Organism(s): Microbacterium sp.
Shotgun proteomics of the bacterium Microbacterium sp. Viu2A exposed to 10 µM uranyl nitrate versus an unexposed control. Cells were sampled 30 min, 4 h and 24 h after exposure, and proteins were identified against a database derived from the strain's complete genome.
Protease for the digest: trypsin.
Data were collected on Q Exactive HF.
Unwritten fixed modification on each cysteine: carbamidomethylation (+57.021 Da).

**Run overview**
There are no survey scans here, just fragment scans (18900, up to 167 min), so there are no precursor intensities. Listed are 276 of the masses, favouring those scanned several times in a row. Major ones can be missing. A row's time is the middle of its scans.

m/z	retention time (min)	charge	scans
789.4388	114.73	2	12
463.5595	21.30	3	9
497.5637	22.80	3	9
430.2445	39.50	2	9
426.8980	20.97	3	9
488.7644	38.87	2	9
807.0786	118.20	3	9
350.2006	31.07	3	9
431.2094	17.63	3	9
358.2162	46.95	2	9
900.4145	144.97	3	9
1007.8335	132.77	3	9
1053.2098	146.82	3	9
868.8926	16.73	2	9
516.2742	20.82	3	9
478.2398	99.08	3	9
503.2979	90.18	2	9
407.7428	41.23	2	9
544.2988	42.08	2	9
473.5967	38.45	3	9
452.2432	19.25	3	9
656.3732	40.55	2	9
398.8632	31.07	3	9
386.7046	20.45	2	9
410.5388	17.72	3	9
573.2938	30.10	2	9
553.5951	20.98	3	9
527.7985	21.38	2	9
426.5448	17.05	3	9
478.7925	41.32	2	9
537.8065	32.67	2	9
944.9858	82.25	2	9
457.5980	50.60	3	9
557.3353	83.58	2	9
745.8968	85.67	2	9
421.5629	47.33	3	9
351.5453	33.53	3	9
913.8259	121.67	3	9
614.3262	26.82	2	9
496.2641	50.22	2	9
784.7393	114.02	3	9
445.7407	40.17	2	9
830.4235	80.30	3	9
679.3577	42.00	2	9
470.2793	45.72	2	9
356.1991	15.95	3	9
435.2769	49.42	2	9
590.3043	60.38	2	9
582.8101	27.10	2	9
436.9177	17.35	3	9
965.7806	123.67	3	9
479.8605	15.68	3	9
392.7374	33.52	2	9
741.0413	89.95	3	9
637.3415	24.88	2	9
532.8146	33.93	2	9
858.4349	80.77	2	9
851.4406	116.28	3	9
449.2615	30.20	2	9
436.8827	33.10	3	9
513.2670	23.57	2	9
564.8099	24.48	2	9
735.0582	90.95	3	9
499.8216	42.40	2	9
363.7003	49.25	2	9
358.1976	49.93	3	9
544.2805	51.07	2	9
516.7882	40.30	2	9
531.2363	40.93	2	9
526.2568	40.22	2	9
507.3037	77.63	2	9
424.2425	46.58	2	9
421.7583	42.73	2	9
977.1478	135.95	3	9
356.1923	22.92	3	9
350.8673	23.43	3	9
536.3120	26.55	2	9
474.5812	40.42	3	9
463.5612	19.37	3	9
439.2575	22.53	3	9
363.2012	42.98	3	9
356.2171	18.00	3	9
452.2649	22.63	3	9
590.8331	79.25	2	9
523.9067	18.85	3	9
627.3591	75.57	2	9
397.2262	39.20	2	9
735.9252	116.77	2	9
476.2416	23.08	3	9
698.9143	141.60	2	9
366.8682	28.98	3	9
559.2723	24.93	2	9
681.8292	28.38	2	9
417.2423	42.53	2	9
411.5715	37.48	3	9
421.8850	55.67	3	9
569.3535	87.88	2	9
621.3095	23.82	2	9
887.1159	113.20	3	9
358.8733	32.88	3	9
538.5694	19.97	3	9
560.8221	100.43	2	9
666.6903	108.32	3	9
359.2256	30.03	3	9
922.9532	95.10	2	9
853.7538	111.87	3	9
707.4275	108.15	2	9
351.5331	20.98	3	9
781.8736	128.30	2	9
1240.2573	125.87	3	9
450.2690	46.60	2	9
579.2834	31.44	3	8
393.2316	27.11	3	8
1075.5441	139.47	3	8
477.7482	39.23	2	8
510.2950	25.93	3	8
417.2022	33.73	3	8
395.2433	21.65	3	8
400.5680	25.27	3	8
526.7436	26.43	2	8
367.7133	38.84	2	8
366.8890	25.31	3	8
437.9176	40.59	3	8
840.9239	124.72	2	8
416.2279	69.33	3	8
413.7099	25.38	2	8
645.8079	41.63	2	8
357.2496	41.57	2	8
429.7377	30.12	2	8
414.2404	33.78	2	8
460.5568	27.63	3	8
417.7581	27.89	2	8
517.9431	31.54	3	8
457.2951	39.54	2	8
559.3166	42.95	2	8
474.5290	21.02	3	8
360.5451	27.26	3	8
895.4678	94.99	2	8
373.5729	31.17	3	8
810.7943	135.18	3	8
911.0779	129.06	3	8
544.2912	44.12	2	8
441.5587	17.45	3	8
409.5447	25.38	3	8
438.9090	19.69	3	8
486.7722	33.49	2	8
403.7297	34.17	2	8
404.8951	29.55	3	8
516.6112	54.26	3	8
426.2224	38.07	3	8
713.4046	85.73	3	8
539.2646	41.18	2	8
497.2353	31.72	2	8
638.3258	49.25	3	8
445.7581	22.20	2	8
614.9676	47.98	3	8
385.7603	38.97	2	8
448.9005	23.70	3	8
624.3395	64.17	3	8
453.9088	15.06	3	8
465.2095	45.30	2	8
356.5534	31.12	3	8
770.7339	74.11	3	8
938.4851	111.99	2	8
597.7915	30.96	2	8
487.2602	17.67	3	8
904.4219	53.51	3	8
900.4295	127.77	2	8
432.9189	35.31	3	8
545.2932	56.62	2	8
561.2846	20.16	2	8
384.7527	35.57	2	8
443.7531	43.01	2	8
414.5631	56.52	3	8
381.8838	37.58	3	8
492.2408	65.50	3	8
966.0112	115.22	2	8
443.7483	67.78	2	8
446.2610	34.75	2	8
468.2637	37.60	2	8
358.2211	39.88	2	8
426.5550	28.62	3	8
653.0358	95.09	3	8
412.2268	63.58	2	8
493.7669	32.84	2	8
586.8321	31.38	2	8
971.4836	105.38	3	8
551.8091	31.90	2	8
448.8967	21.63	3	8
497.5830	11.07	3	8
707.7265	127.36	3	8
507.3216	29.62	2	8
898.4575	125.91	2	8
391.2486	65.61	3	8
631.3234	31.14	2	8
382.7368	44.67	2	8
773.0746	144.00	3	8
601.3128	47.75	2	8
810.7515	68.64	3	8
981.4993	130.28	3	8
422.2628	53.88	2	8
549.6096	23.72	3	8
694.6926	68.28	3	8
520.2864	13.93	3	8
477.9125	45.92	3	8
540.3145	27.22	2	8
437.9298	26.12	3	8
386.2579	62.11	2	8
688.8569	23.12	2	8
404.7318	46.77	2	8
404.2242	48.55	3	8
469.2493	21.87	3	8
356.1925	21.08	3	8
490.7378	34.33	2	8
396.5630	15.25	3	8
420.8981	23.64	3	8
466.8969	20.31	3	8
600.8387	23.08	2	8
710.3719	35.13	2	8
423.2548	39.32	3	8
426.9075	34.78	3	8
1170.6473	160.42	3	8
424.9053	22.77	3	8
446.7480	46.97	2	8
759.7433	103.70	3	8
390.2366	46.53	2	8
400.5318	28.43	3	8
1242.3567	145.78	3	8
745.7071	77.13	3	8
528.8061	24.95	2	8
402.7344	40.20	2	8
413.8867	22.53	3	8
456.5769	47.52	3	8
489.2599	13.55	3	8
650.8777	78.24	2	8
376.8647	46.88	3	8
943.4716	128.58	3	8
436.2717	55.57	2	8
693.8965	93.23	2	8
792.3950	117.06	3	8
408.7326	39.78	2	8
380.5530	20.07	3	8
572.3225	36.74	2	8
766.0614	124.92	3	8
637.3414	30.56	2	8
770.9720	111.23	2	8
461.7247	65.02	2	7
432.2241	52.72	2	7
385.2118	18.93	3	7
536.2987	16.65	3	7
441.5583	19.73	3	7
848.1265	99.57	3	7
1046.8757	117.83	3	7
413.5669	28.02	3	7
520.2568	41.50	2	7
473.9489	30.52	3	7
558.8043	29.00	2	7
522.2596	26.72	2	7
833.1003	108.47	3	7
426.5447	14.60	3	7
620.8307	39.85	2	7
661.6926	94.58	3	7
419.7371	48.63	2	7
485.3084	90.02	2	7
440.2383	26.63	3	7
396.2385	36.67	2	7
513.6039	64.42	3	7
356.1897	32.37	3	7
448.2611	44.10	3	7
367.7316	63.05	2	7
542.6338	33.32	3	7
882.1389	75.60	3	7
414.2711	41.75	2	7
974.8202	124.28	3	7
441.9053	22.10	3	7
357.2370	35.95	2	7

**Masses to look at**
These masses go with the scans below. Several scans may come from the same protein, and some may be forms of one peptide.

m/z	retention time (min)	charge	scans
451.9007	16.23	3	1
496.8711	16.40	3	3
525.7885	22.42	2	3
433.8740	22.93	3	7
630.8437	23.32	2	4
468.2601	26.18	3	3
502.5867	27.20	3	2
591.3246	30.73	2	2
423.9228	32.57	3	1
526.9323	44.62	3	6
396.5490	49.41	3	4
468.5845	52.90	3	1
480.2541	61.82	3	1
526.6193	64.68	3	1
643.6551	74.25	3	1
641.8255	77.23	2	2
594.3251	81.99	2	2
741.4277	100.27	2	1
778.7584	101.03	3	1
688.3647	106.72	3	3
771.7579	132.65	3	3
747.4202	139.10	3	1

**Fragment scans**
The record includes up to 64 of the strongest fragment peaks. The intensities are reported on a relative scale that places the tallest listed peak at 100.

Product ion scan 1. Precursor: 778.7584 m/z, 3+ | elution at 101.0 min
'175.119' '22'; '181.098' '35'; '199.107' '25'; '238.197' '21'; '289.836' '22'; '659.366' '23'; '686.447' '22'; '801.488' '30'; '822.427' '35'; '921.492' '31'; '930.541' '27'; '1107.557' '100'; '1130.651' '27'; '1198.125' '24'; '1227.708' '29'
First choice: RFQQVYVGEPTVEDTIAILR - 90%
Peak identities:
* 175.119 = y1
* 181.098 = int. PT-H2O
* 199.107 = int. PT
* 659.366 = b5
* 686.447 = y6
* 801.488 = y7
* 822.427 = b6
* 921.492 = b7
* 930.541 = y8
* 1107.557 = b9
* 1130.651 = y10
* 1227.708 = y11

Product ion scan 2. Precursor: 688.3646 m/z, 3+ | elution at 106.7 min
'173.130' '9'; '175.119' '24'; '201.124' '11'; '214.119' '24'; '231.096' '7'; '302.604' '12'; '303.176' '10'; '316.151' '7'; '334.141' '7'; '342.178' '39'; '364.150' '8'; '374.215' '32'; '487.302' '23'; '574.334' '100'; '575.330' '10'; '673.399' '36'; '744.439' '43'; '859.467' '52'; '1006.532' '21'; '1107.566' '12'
First choice: VNQIGTLTETFDAVSLAQR - 99%
Peak identities:
* 173.130 = int. SL-CO
* 175.119 = y1
* 201.124 = int. SL
* 214.119 = b2
* 231.096 = int. TE
* 303.176 = y2
* 334.141 = int. FDA
* 342.178 = b3
* 364.150 = int. TFD
* 374.215 = y3
* 487.302 = y4
* 574.334 = y5
* 673.399 = y6
* 744.439 = y7
* 859.467 = y8
* 1006.532 = y9

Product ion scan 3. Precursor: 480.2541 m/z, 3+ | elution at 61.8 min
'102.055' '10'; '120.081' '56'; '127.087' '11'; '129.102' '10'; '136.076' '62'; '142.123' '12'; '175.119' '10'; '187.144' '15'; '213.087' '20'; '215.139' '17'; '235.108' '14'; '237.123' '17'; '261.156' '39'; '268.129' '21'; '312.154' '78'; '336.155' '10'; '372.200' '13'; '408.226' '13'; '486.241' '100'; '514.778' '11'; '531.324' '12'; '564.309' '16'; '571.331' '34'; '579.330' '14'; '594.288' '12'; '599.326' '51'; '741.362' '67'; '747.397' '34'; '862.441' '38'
First choice: RSQNLVFGEFGGK - 99%
Peak identities:
* 102.055 = imm E
* 120.081 = imm F
* 129.102 = y1-H2O
* 235.108 = b4-NH3²⁺
* 261.156 = y3
* 372.200 = b3
* 408.226 = y4
* 486.241 = b4
* 571.331 = a5
* 594.288 = y6
* 599.326 = b5
* 741.362 = y7

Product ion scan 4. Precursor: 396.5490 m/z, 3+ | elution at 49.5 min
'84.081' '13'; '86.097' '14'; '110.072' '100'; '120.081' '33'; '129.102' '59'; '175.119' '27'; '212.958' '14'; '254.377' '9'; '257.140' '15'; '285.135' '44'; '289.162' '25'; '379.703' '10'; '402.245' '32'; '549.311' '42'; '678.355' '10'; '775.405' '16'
First choice: HFKPEFLNR - 99%
Peak identities:
* 84.081 = imm K-NH3
* 86.097 = imm L/I
* 110.072 = imm H
* 120.081 = imm F
* 175.119 = y1
* 257.140 = a2
* 285.135 = b2
* 289.162 = y2
* 402.245 = y3
* 549.311 = y4
* 678.355 = y5
* 775.405 = y6

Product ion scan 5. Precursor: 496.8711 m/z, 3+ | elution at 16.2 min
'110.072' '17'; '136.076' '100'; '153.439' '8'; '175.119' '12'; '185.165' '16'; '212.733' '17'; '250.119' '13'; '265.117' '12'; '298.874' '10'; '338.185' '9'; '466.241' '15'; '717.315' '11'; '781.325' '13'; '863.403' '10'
First choice: NYM(ox)HEGQM(ox)QYR - 90%
Peak identities:
* 110.072 = imm H
* 136.076 = imm Y
* 175.119 = y1
* 250.119 = a2
* 338.185 = y2
* 466.241 = y3
* 781.325 = y6-NH3
* 863.403 = y7-CH4SO

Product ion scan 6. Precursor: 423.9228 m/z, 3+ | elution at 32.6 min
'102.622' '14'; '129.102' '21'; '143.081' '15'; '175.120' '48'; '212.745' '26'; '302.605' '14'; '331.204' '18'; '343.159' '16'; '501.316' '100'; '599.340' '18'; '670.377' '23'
First choice: AAVLESVGGVVLR - 90%
Peak identities:
* 143.081 = b2
* 175.120 = y1
* 670.377 = b7

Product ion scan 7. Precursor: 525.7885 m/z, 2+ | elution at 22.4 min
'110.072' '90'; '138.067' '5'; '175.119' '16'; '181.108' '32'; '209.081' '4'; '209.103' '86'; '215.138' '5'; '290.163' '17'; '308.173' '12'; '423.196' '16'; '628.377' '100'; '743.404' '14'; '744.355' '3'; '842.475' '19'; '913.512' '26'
First choice: HAVDPSVVAR - 99%
Peak identities:
* 110.072 = imm H
* 175.119 = y1
* 181.108 = a2
* 209.103 = b2
* 290.163 = b3-H2O
* 308.173 = b3
* 423.196 = b4
* 628.377 = y6
* 743.404 = y7
* 842.475 = y8
* 913.512 = y9

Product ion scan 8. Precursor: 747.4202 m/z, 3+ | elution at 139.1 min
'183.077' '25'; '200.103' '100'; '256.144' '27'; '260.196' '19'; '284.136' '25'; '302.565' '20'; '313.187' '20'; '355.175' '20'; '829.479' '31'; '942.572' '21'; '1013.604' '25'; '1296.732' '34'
First choice: AQLFASGVGLPWALEAQQLLK - 90%
Peak identities:
* 183.077 = b2-NH3
* 200.103 = b2
* 260.196 = y2
* 313.187 = b3
* 355.175 = int. PWA
* 829.479 = y7
* 942.572 = y8
* 1013.604 = y9
* 1296.732 = y11

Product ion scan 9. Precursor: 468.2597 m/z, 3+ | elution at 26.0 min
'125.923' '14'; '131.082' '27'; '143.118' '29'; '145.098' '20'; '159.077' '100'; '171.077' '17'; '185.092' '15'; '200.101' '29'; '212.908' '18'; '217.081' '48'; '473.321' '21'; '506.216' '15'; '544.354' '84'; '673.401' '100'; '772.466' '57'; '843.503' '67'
First choice: TGTTAQAVEAGKIR - 90%
Peak identities:
* 131.082 = a2
* 159.077 = b2
* 200.101 = int. AQ
* 473.321 = y4
* 544.354 = y5
* 673.401 = y6
* 772.466 = y7
* 843.503 = y8

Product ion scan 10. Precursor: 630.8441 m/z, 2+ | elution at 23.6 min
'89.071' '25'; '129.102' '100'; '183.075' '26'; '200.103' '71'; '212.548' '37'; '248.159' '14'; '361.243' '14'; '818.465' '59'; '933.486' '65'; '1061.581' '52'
First choice: AQKDASVAELTK - 90%
Peak identities:
* 129.102 = y1-H2O
* 183.075 = b2-NH3
* 200.103 = b2
* 248.159 = y2
* 361.243 = y3
* 818.465 = y8
* 933.486 = y9
* 1061.581 = y10

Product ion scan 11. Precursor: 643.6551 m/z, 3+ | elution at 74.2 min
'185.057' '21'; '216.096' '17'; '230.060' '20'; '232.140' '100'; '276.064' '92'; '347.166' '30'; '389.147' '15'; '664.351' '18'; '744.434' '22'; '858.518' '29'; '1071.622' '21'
First choice: CDLNVPLRDGIITDDGR - 90%
Peak identities:
* 232.140 = y2
* 276.064 = b2
* 347.166 = y3
* 389.147 = b3
* 664.351 = y12²⁺

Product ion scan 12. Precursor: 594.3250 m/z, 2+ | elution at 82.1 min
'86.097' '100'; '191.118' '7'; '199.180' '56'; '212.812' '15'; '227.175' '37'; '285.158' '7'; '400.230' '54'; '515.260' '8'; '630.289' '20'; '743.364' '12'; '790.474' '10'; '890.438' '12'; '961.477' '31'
First choice: ILAFLDDPQR - 99%
Peak identities:
* 86.097 = imm L/I
* 199.180 = a2
* 227.175 = b2
* 400.230 = y3
* 515.260 = y4
* 630.289 = y5
* 743.364 = y6
* 890.438 = y7
* 961.477 = y8

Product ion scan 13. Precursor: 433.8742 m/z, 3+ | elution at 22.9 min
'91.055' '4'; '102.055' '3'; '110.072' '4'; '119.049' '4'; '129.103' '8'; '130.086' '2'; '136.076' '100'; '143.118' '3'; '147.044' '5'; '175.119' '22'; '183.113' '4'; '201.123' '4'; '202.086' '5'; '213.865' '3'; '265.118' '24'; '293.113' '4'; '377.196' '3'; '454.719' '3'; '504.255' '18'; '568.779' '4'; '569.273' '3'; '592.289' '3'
First choice: YEVNNAYRDR - 90%
Peak identities:
* 102.055 = imm E
* 136.076 = imm Y
* 175.119 = y1
* 265.118 = a2
* 293.113 = b2
* 454.719 = y7²⁺
* 504.255 = y8²⁺
* 568.779 = y9²⁺
* 592.289 = y4-NH3

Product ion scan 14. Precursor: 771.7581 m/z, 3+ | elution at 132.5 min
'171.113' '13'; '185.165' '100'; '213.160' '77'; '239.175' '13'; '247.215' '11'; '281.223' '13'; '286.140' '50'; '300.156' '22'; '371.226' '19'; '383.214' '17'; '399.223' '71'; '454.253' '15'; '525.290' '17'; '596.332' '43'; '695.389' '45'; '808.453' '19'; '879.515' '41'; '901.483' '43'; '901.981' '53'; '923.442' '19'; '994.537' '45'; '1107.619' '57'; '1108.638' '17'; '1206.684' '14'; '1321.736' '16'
First choice: not identified

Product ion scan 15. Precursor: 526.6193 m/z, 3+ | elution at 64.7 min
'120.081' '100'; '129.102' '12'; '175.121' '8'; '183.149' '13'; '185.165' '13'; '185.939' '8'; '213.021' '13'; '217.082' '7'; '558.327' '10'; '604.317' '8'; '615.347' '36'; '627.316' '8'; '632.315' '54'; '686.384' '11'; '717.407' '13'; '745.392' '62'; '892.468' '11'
First choice: RPSGSFIFAGPTGVGK - 90%
Peak identities:
* 120.081 = imm F
* 129.102 = y1-H2O
* 558.327 = y6
* 604.317 = a6
* 615.347 = y7
* 632.315 = b6
* 686.384 = y8
* 892.468 = b8

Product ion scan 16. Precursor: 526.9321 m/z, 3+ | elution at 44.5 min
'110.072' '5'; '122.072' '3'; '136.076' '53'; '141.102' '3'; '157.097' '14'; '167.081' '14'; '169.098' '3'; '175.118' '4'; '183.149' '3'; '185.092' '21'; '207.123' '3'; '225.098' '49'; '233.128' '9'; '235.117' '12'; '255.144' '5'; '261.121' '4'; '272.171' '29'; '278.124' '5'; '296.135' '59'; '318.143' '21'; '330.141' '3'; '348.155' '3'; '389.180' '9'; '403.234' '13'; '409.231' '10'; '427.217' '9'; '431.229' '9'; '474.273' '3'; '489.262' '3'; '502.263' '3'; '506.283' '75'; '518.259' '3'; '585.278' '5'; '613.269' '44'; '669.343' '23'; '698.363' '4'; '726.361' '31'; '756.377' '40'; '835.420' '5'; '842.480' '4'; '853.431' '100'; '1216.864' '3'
First choice: SHAPYGIPSYPHPR - 99%
Peak identities:
* 110.072 = imm H
* 136.076 = imm Y
* 141.102 = int. AP-CO
* 157.097 = int. PS-CO
* 167.081 = int. PS-H2O
* 169.098 = int. AP
* 175.118 = y1
* 185.092 = int. PS
* 207.123 = int. PH-CO
* 225.098 = b2
* 233.128 = int. PY-CO
* 235.117 = int. PH
* 255.144 = y2-NH3
* 261.121 = int. PY
* 272.171 = y2
* 278.124 = b3-H2O
* 296.135 = b3
* 318.143 = int. PYG
* 348.155 = int. PSY
* 389.180 = int. APYG
* 409.231 = y3
* 427.217 = y7²⁺
* 431.229 = int. PYGI
* 489.262 = y4-NH3
* 506.283 = y4
* 585.278 = a6
* 613.269 = b6
* 669.343 = y5
* 698.363 = a7
* 726.361 = b7
* 756.377 = y6
* 835.420 = y7-H2O
* 853.431 = y7

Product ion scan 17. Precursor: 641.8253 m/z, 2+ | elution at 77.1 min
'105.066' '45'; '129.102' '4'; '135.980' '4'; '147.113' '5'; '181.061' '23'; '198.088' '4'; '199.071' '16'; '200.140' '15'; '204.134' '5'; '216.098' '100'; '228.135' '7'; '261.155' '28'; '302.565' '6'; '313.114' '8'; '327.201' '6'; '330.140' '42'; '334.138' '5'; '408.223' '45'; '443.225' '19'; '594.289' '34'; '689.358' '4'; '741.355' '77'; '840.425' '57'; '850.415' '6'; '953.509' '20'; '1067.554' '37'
Compared with scan 3, the neutral mass is about 156.10 Da lighter. Shared peaks include scan 3's y3, y4, y6 and y7. Shifted by that mass: scan 3's b3 to 216.098 (b2 here), b4 to 330.140 (b3 here), b5 to 443.225 (b4 here).
First choice: SQNLVFGEFGGK - 99%
Peak identities:
* 129.102 = y1-H2O
* 147.113 = y1
* 198.088 = b2-H2O
* 199.071 = b2-NH3
* 200.140 = int. NL-CO
* 204.134 = y2
* 216.098 = b2
* 228.135 = int. NL
* 261.155 = y3
* 313.114 = b3-NH3
* 327.201 = int. NLV
* 330.140 = b3
* 334.138 = int. FGE
* 408.223 = y4
* 443.225 = b4
* 594.289 = y6
* 689.358 = b6
* 741.355 = y7
* 840.425 = y8
* 953.509 = y9
* 1067.554 = y10

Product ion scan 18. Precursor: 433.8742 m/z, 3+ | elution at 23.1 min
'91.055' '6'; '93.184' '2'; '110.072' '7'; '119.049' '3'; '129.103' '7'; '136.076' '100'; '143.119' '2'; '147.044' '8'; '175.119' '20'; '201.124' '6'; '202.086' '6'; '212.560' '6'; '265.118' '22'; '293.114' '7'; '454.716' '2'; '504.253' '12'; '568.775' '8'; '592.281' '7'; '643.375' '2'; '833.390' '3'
The same precursor as scan 13 and at about the same time. Recurring here: scan 13's b2, y1, y7²⁺, y8²⁺ and y9²⁺.
First choice: YEVNNAYRDR - 90%
Peak identities:
* 136.076 = imm Y
* 175.119 = y1
* 265.118 = a2
* 293.114 = b2
* 454.716 = y7²⁺
* 504.253 = y8²⁺
* 568.775 = y9²⁺
* 592.281 = y4-NH3

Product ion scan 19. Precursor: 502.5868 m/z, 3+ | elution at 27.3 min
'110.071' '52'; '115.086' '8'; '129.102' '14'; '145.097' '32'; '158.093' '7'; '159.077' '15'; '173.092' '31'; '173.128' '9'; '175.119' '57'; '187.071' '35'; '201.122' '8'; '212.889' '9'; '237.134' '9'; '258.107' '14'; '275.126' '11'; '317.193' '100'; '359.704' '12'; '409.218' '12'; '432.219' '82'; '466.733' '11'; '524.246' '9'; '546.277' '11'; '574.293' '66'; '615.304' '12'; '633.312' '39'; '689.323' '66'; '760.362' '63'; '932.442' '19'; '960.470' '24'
First choice: ATVHHSLADAADAAR - 99%
Peak identities:
* 110.071 = imm H
* 145.097 = a2
* 158.093 = y1-NH3
* 159.077 = int. AD-CO
* 173.092 = b2
* 173.128 = int. TV-CO
* 175.119 = y1
* 187.071 = int. AD
* 201.122 = int. TV
* 237.134 = int. VH
* 258.107 = int. ADA
* 275.126 = int. HH
* 317.193 = y3
* 409.218 = b4
* 432.219 = y4
* 466.733 = b9²⁺
* 546.277 = b5
* 574.293 = y6
* 615.304 = b6-H2O
* 633.312 = b6
* 689.323 = y7
* 760.362 = y8
* 960.470 = y10

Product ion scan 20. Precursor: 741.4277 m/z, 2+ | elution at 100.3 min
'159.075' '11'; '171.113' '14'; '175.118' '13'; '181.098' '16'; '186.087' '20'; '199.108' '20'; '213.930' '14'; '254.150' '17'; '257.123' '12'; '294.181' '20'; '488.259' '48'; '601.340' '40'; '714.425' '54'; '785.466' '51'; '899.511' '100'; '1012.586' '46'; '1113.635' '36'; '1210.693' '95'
First choice: ASLPTLNALINAGAR - 99%
Peak identities:
* 159.075 = b2
* 171.113 = int. PT-CO
* 175.118 = y1
* 181.098 = int. PT-H2O
* 186.087 = int. NA
* 199.108 = int. PT
* 254.150 = b3-H2O
* 488.259 = y5
* 601.340 = y6
* 714.425 = y7
* 785.466 = y8
* 899.511 = y9
* 1012.586 = y10
* 1113.635 = y11
* 1210.693 = y12

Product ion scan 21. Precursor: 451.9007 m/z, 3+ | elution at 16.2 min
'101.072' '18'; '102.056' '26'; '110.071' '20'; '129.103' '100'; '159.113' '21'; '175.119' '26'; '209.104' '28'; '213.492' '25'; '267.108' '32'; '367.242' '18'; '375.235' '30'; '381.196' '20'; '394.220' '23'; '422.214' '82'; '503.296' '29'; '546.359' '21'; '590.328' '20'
First choice: AHGGVVNESQTVR - 99%
Peak identities:
* 101.072 = imm Q
* 102.056 = imm E
* 110.071 = imm H
* 175.119 = y1
* 209.104 = b2
* 375.235 = y3
* 394.220 = a5
* 422.214 = b5
* 503.296 = y4
* 590.328 = y5

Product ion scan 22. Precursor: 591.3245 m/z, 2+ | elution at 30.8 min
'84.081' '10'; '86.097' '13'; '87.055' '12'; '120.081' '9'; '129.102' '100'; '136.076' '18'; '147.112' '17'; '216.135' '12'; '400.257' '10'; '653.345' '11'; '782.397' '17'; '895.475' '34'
First choice: ASKLEYETIK - 90%
Peak identities:
* 84.081 = imm K-NH3
* 86.097 = imm L/I
* 129.102 = y1-H2O
* 136.076 = imm Y
* 147.112 = y1
* 216.135 = int. SK
* 400.257 = b4
* 653.345 = y5
* 782.397 = y6
* 895.475 = y7

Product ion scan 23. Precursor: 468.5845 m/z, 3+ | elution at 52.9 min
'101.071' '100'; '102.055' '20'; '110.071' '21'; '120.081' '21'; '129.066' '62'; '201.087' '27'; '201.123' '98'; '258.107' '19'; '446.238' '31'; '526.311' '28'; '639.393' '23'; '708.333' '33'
First choice: GAEAVAEHLTHLR - 90%
Peak identities:
* 101.071 = a2
* 102.055 = imm E
* 110.071 = imm H
* 129.066 = b2
* 201.087 = int. AE
* 258.107 = b3
* 526.311 = y4
* 639.393 = y5

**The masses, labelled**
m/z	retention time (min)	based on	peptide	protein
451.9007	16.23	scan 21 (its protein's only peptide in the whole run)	AHGGVVNESQTVR	TrkH family potassium uptake protein (A0ACD4B8P6) (rests on one peptide)
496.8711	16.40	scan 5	NYM(ox)HEGQM(ox)QYR	Catalase (A0ACD4B5A3)
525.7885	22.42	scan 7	HAVDPSVVAR	5-oxoprolinase/urea amidolyase family protein (A0AAD3ZY50)
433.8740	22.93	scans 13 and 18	YEVNNAYRDR	CTP synthase (A0ACD4B9K5)
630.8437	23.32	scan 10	AQKDASVAELTK	rplJ
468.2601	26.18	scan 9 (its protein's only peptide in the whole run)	TGTTAQAVEAGKIR	Uncharacterized protein (A0ACD4B1Q9) (rests on one peptide)
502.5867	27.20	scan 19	ATVHHSLADAADAAR	tetrahydrofolate synthase (A0AAD3X5H5)
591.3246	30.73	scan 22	ASKLEYETIK	AAA domain-containing protein (A0AAD3ZYJ2)
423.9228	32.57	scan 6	AAVLESVGGVVLR	5-oxoprolinase/urea amidolyase family protein (A0AAD3ZY50)
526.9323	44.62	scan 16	SHAPYGIPSYPHPR	aceE
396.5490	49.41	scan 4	HFKPEFLNR	ATP-dependent Clp protease ATP-binding protein (A0A4Y4BBA9)
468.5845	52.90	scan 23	GAEAVAEHLTHLR	Aminopeptidase (A0A4Y4BD97)
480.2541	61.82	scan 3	RSQNLVFGEFGGK	phosphoserine transaminase (A0AAD3ZZJ2)
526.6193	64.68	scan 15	RPSGSFIFAGPTGVGK	ATP-dependent Clp protease ATP-binding protein (A0A4Y4BBA9)
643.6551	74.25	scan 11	CDLNVPLRDGIITDDGR	pgk
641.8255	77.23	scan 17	SQNLVFGEFGGK	phosphoserine transaminase (A0AAD3ZZJ2)
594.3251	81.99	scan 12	ILAFLDDPQR	tetrahydrofolate synthase (A0AAD3X5H5)
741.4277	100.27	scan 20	ASLPTLNALINAGAR	pgk
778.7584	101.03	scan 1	RFQQVYVGEPTVEDTIAILR	AAA domain-containing protein (A0AAD3ZYJ2)
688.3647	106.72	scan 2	VNQIGTLTETFDAVSLAQR	eno
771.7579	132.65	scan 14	unassigned	-
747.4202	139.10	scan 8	AQLFASGVGLPWALEAQQLLK	aceE

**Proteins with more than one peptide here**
- Scans 1 and 22: 2 peptides of AAA domain-containing protein (F6W70_00990, A0AAD3ZYJ2, Microbacterium maritypicum). These scans cover residues 188-207 and 354-363 of its 735 residues.
- Scans 3 and 17: 2 peptides of phosphoserine transaminase (F6W70_04055, A0AAD3ZZJ2, Microbacterium maritypicum). These scans cover residues 93-105 of its 370 residues.
- Scans 4 and 15: 2 peptides of ATP-dependent Clp protease ATP-binding protein (F6W70_02015, A0A4Y4BBA9, Microbacterium maritypicum). These scans cover residues 544-559 and 704-712 of its 844 residues.
- Scans 6 and 7: 2 peptides of 5-oxoprolinase/urea amidolyase family protein (F6W70_11615, A0AAD3ZY50, Microbacterium maritypicum). These scans cover residues 297-309 and 406-415 of its 539 residues.
- Scans 8 and 16: 2 peptides of Pyruvate dehydrogenase (Acetyl-transferring), homodimeric type (aceE, A0ACD4BAR4, Microbacterium maritypicum). These scans cover residues 177-190 and 742-762 of its 908 residues.
- Scans 11 and 20: 2 peptides of Phosphoglycerate kinase (pgk, A0AAD3X5J6, Microbacterium maritypicum). These scans cover residues 21-37 and 40-54 of its 404 residues.
- Scans 12 and 19: 2 peptides of tetrahydrofolate synthase (F6W70_09865, A0AAD3X5H5, Microbacterium maritypicum). These scans cover residues 33-42 and 398-412 of its 450 residues.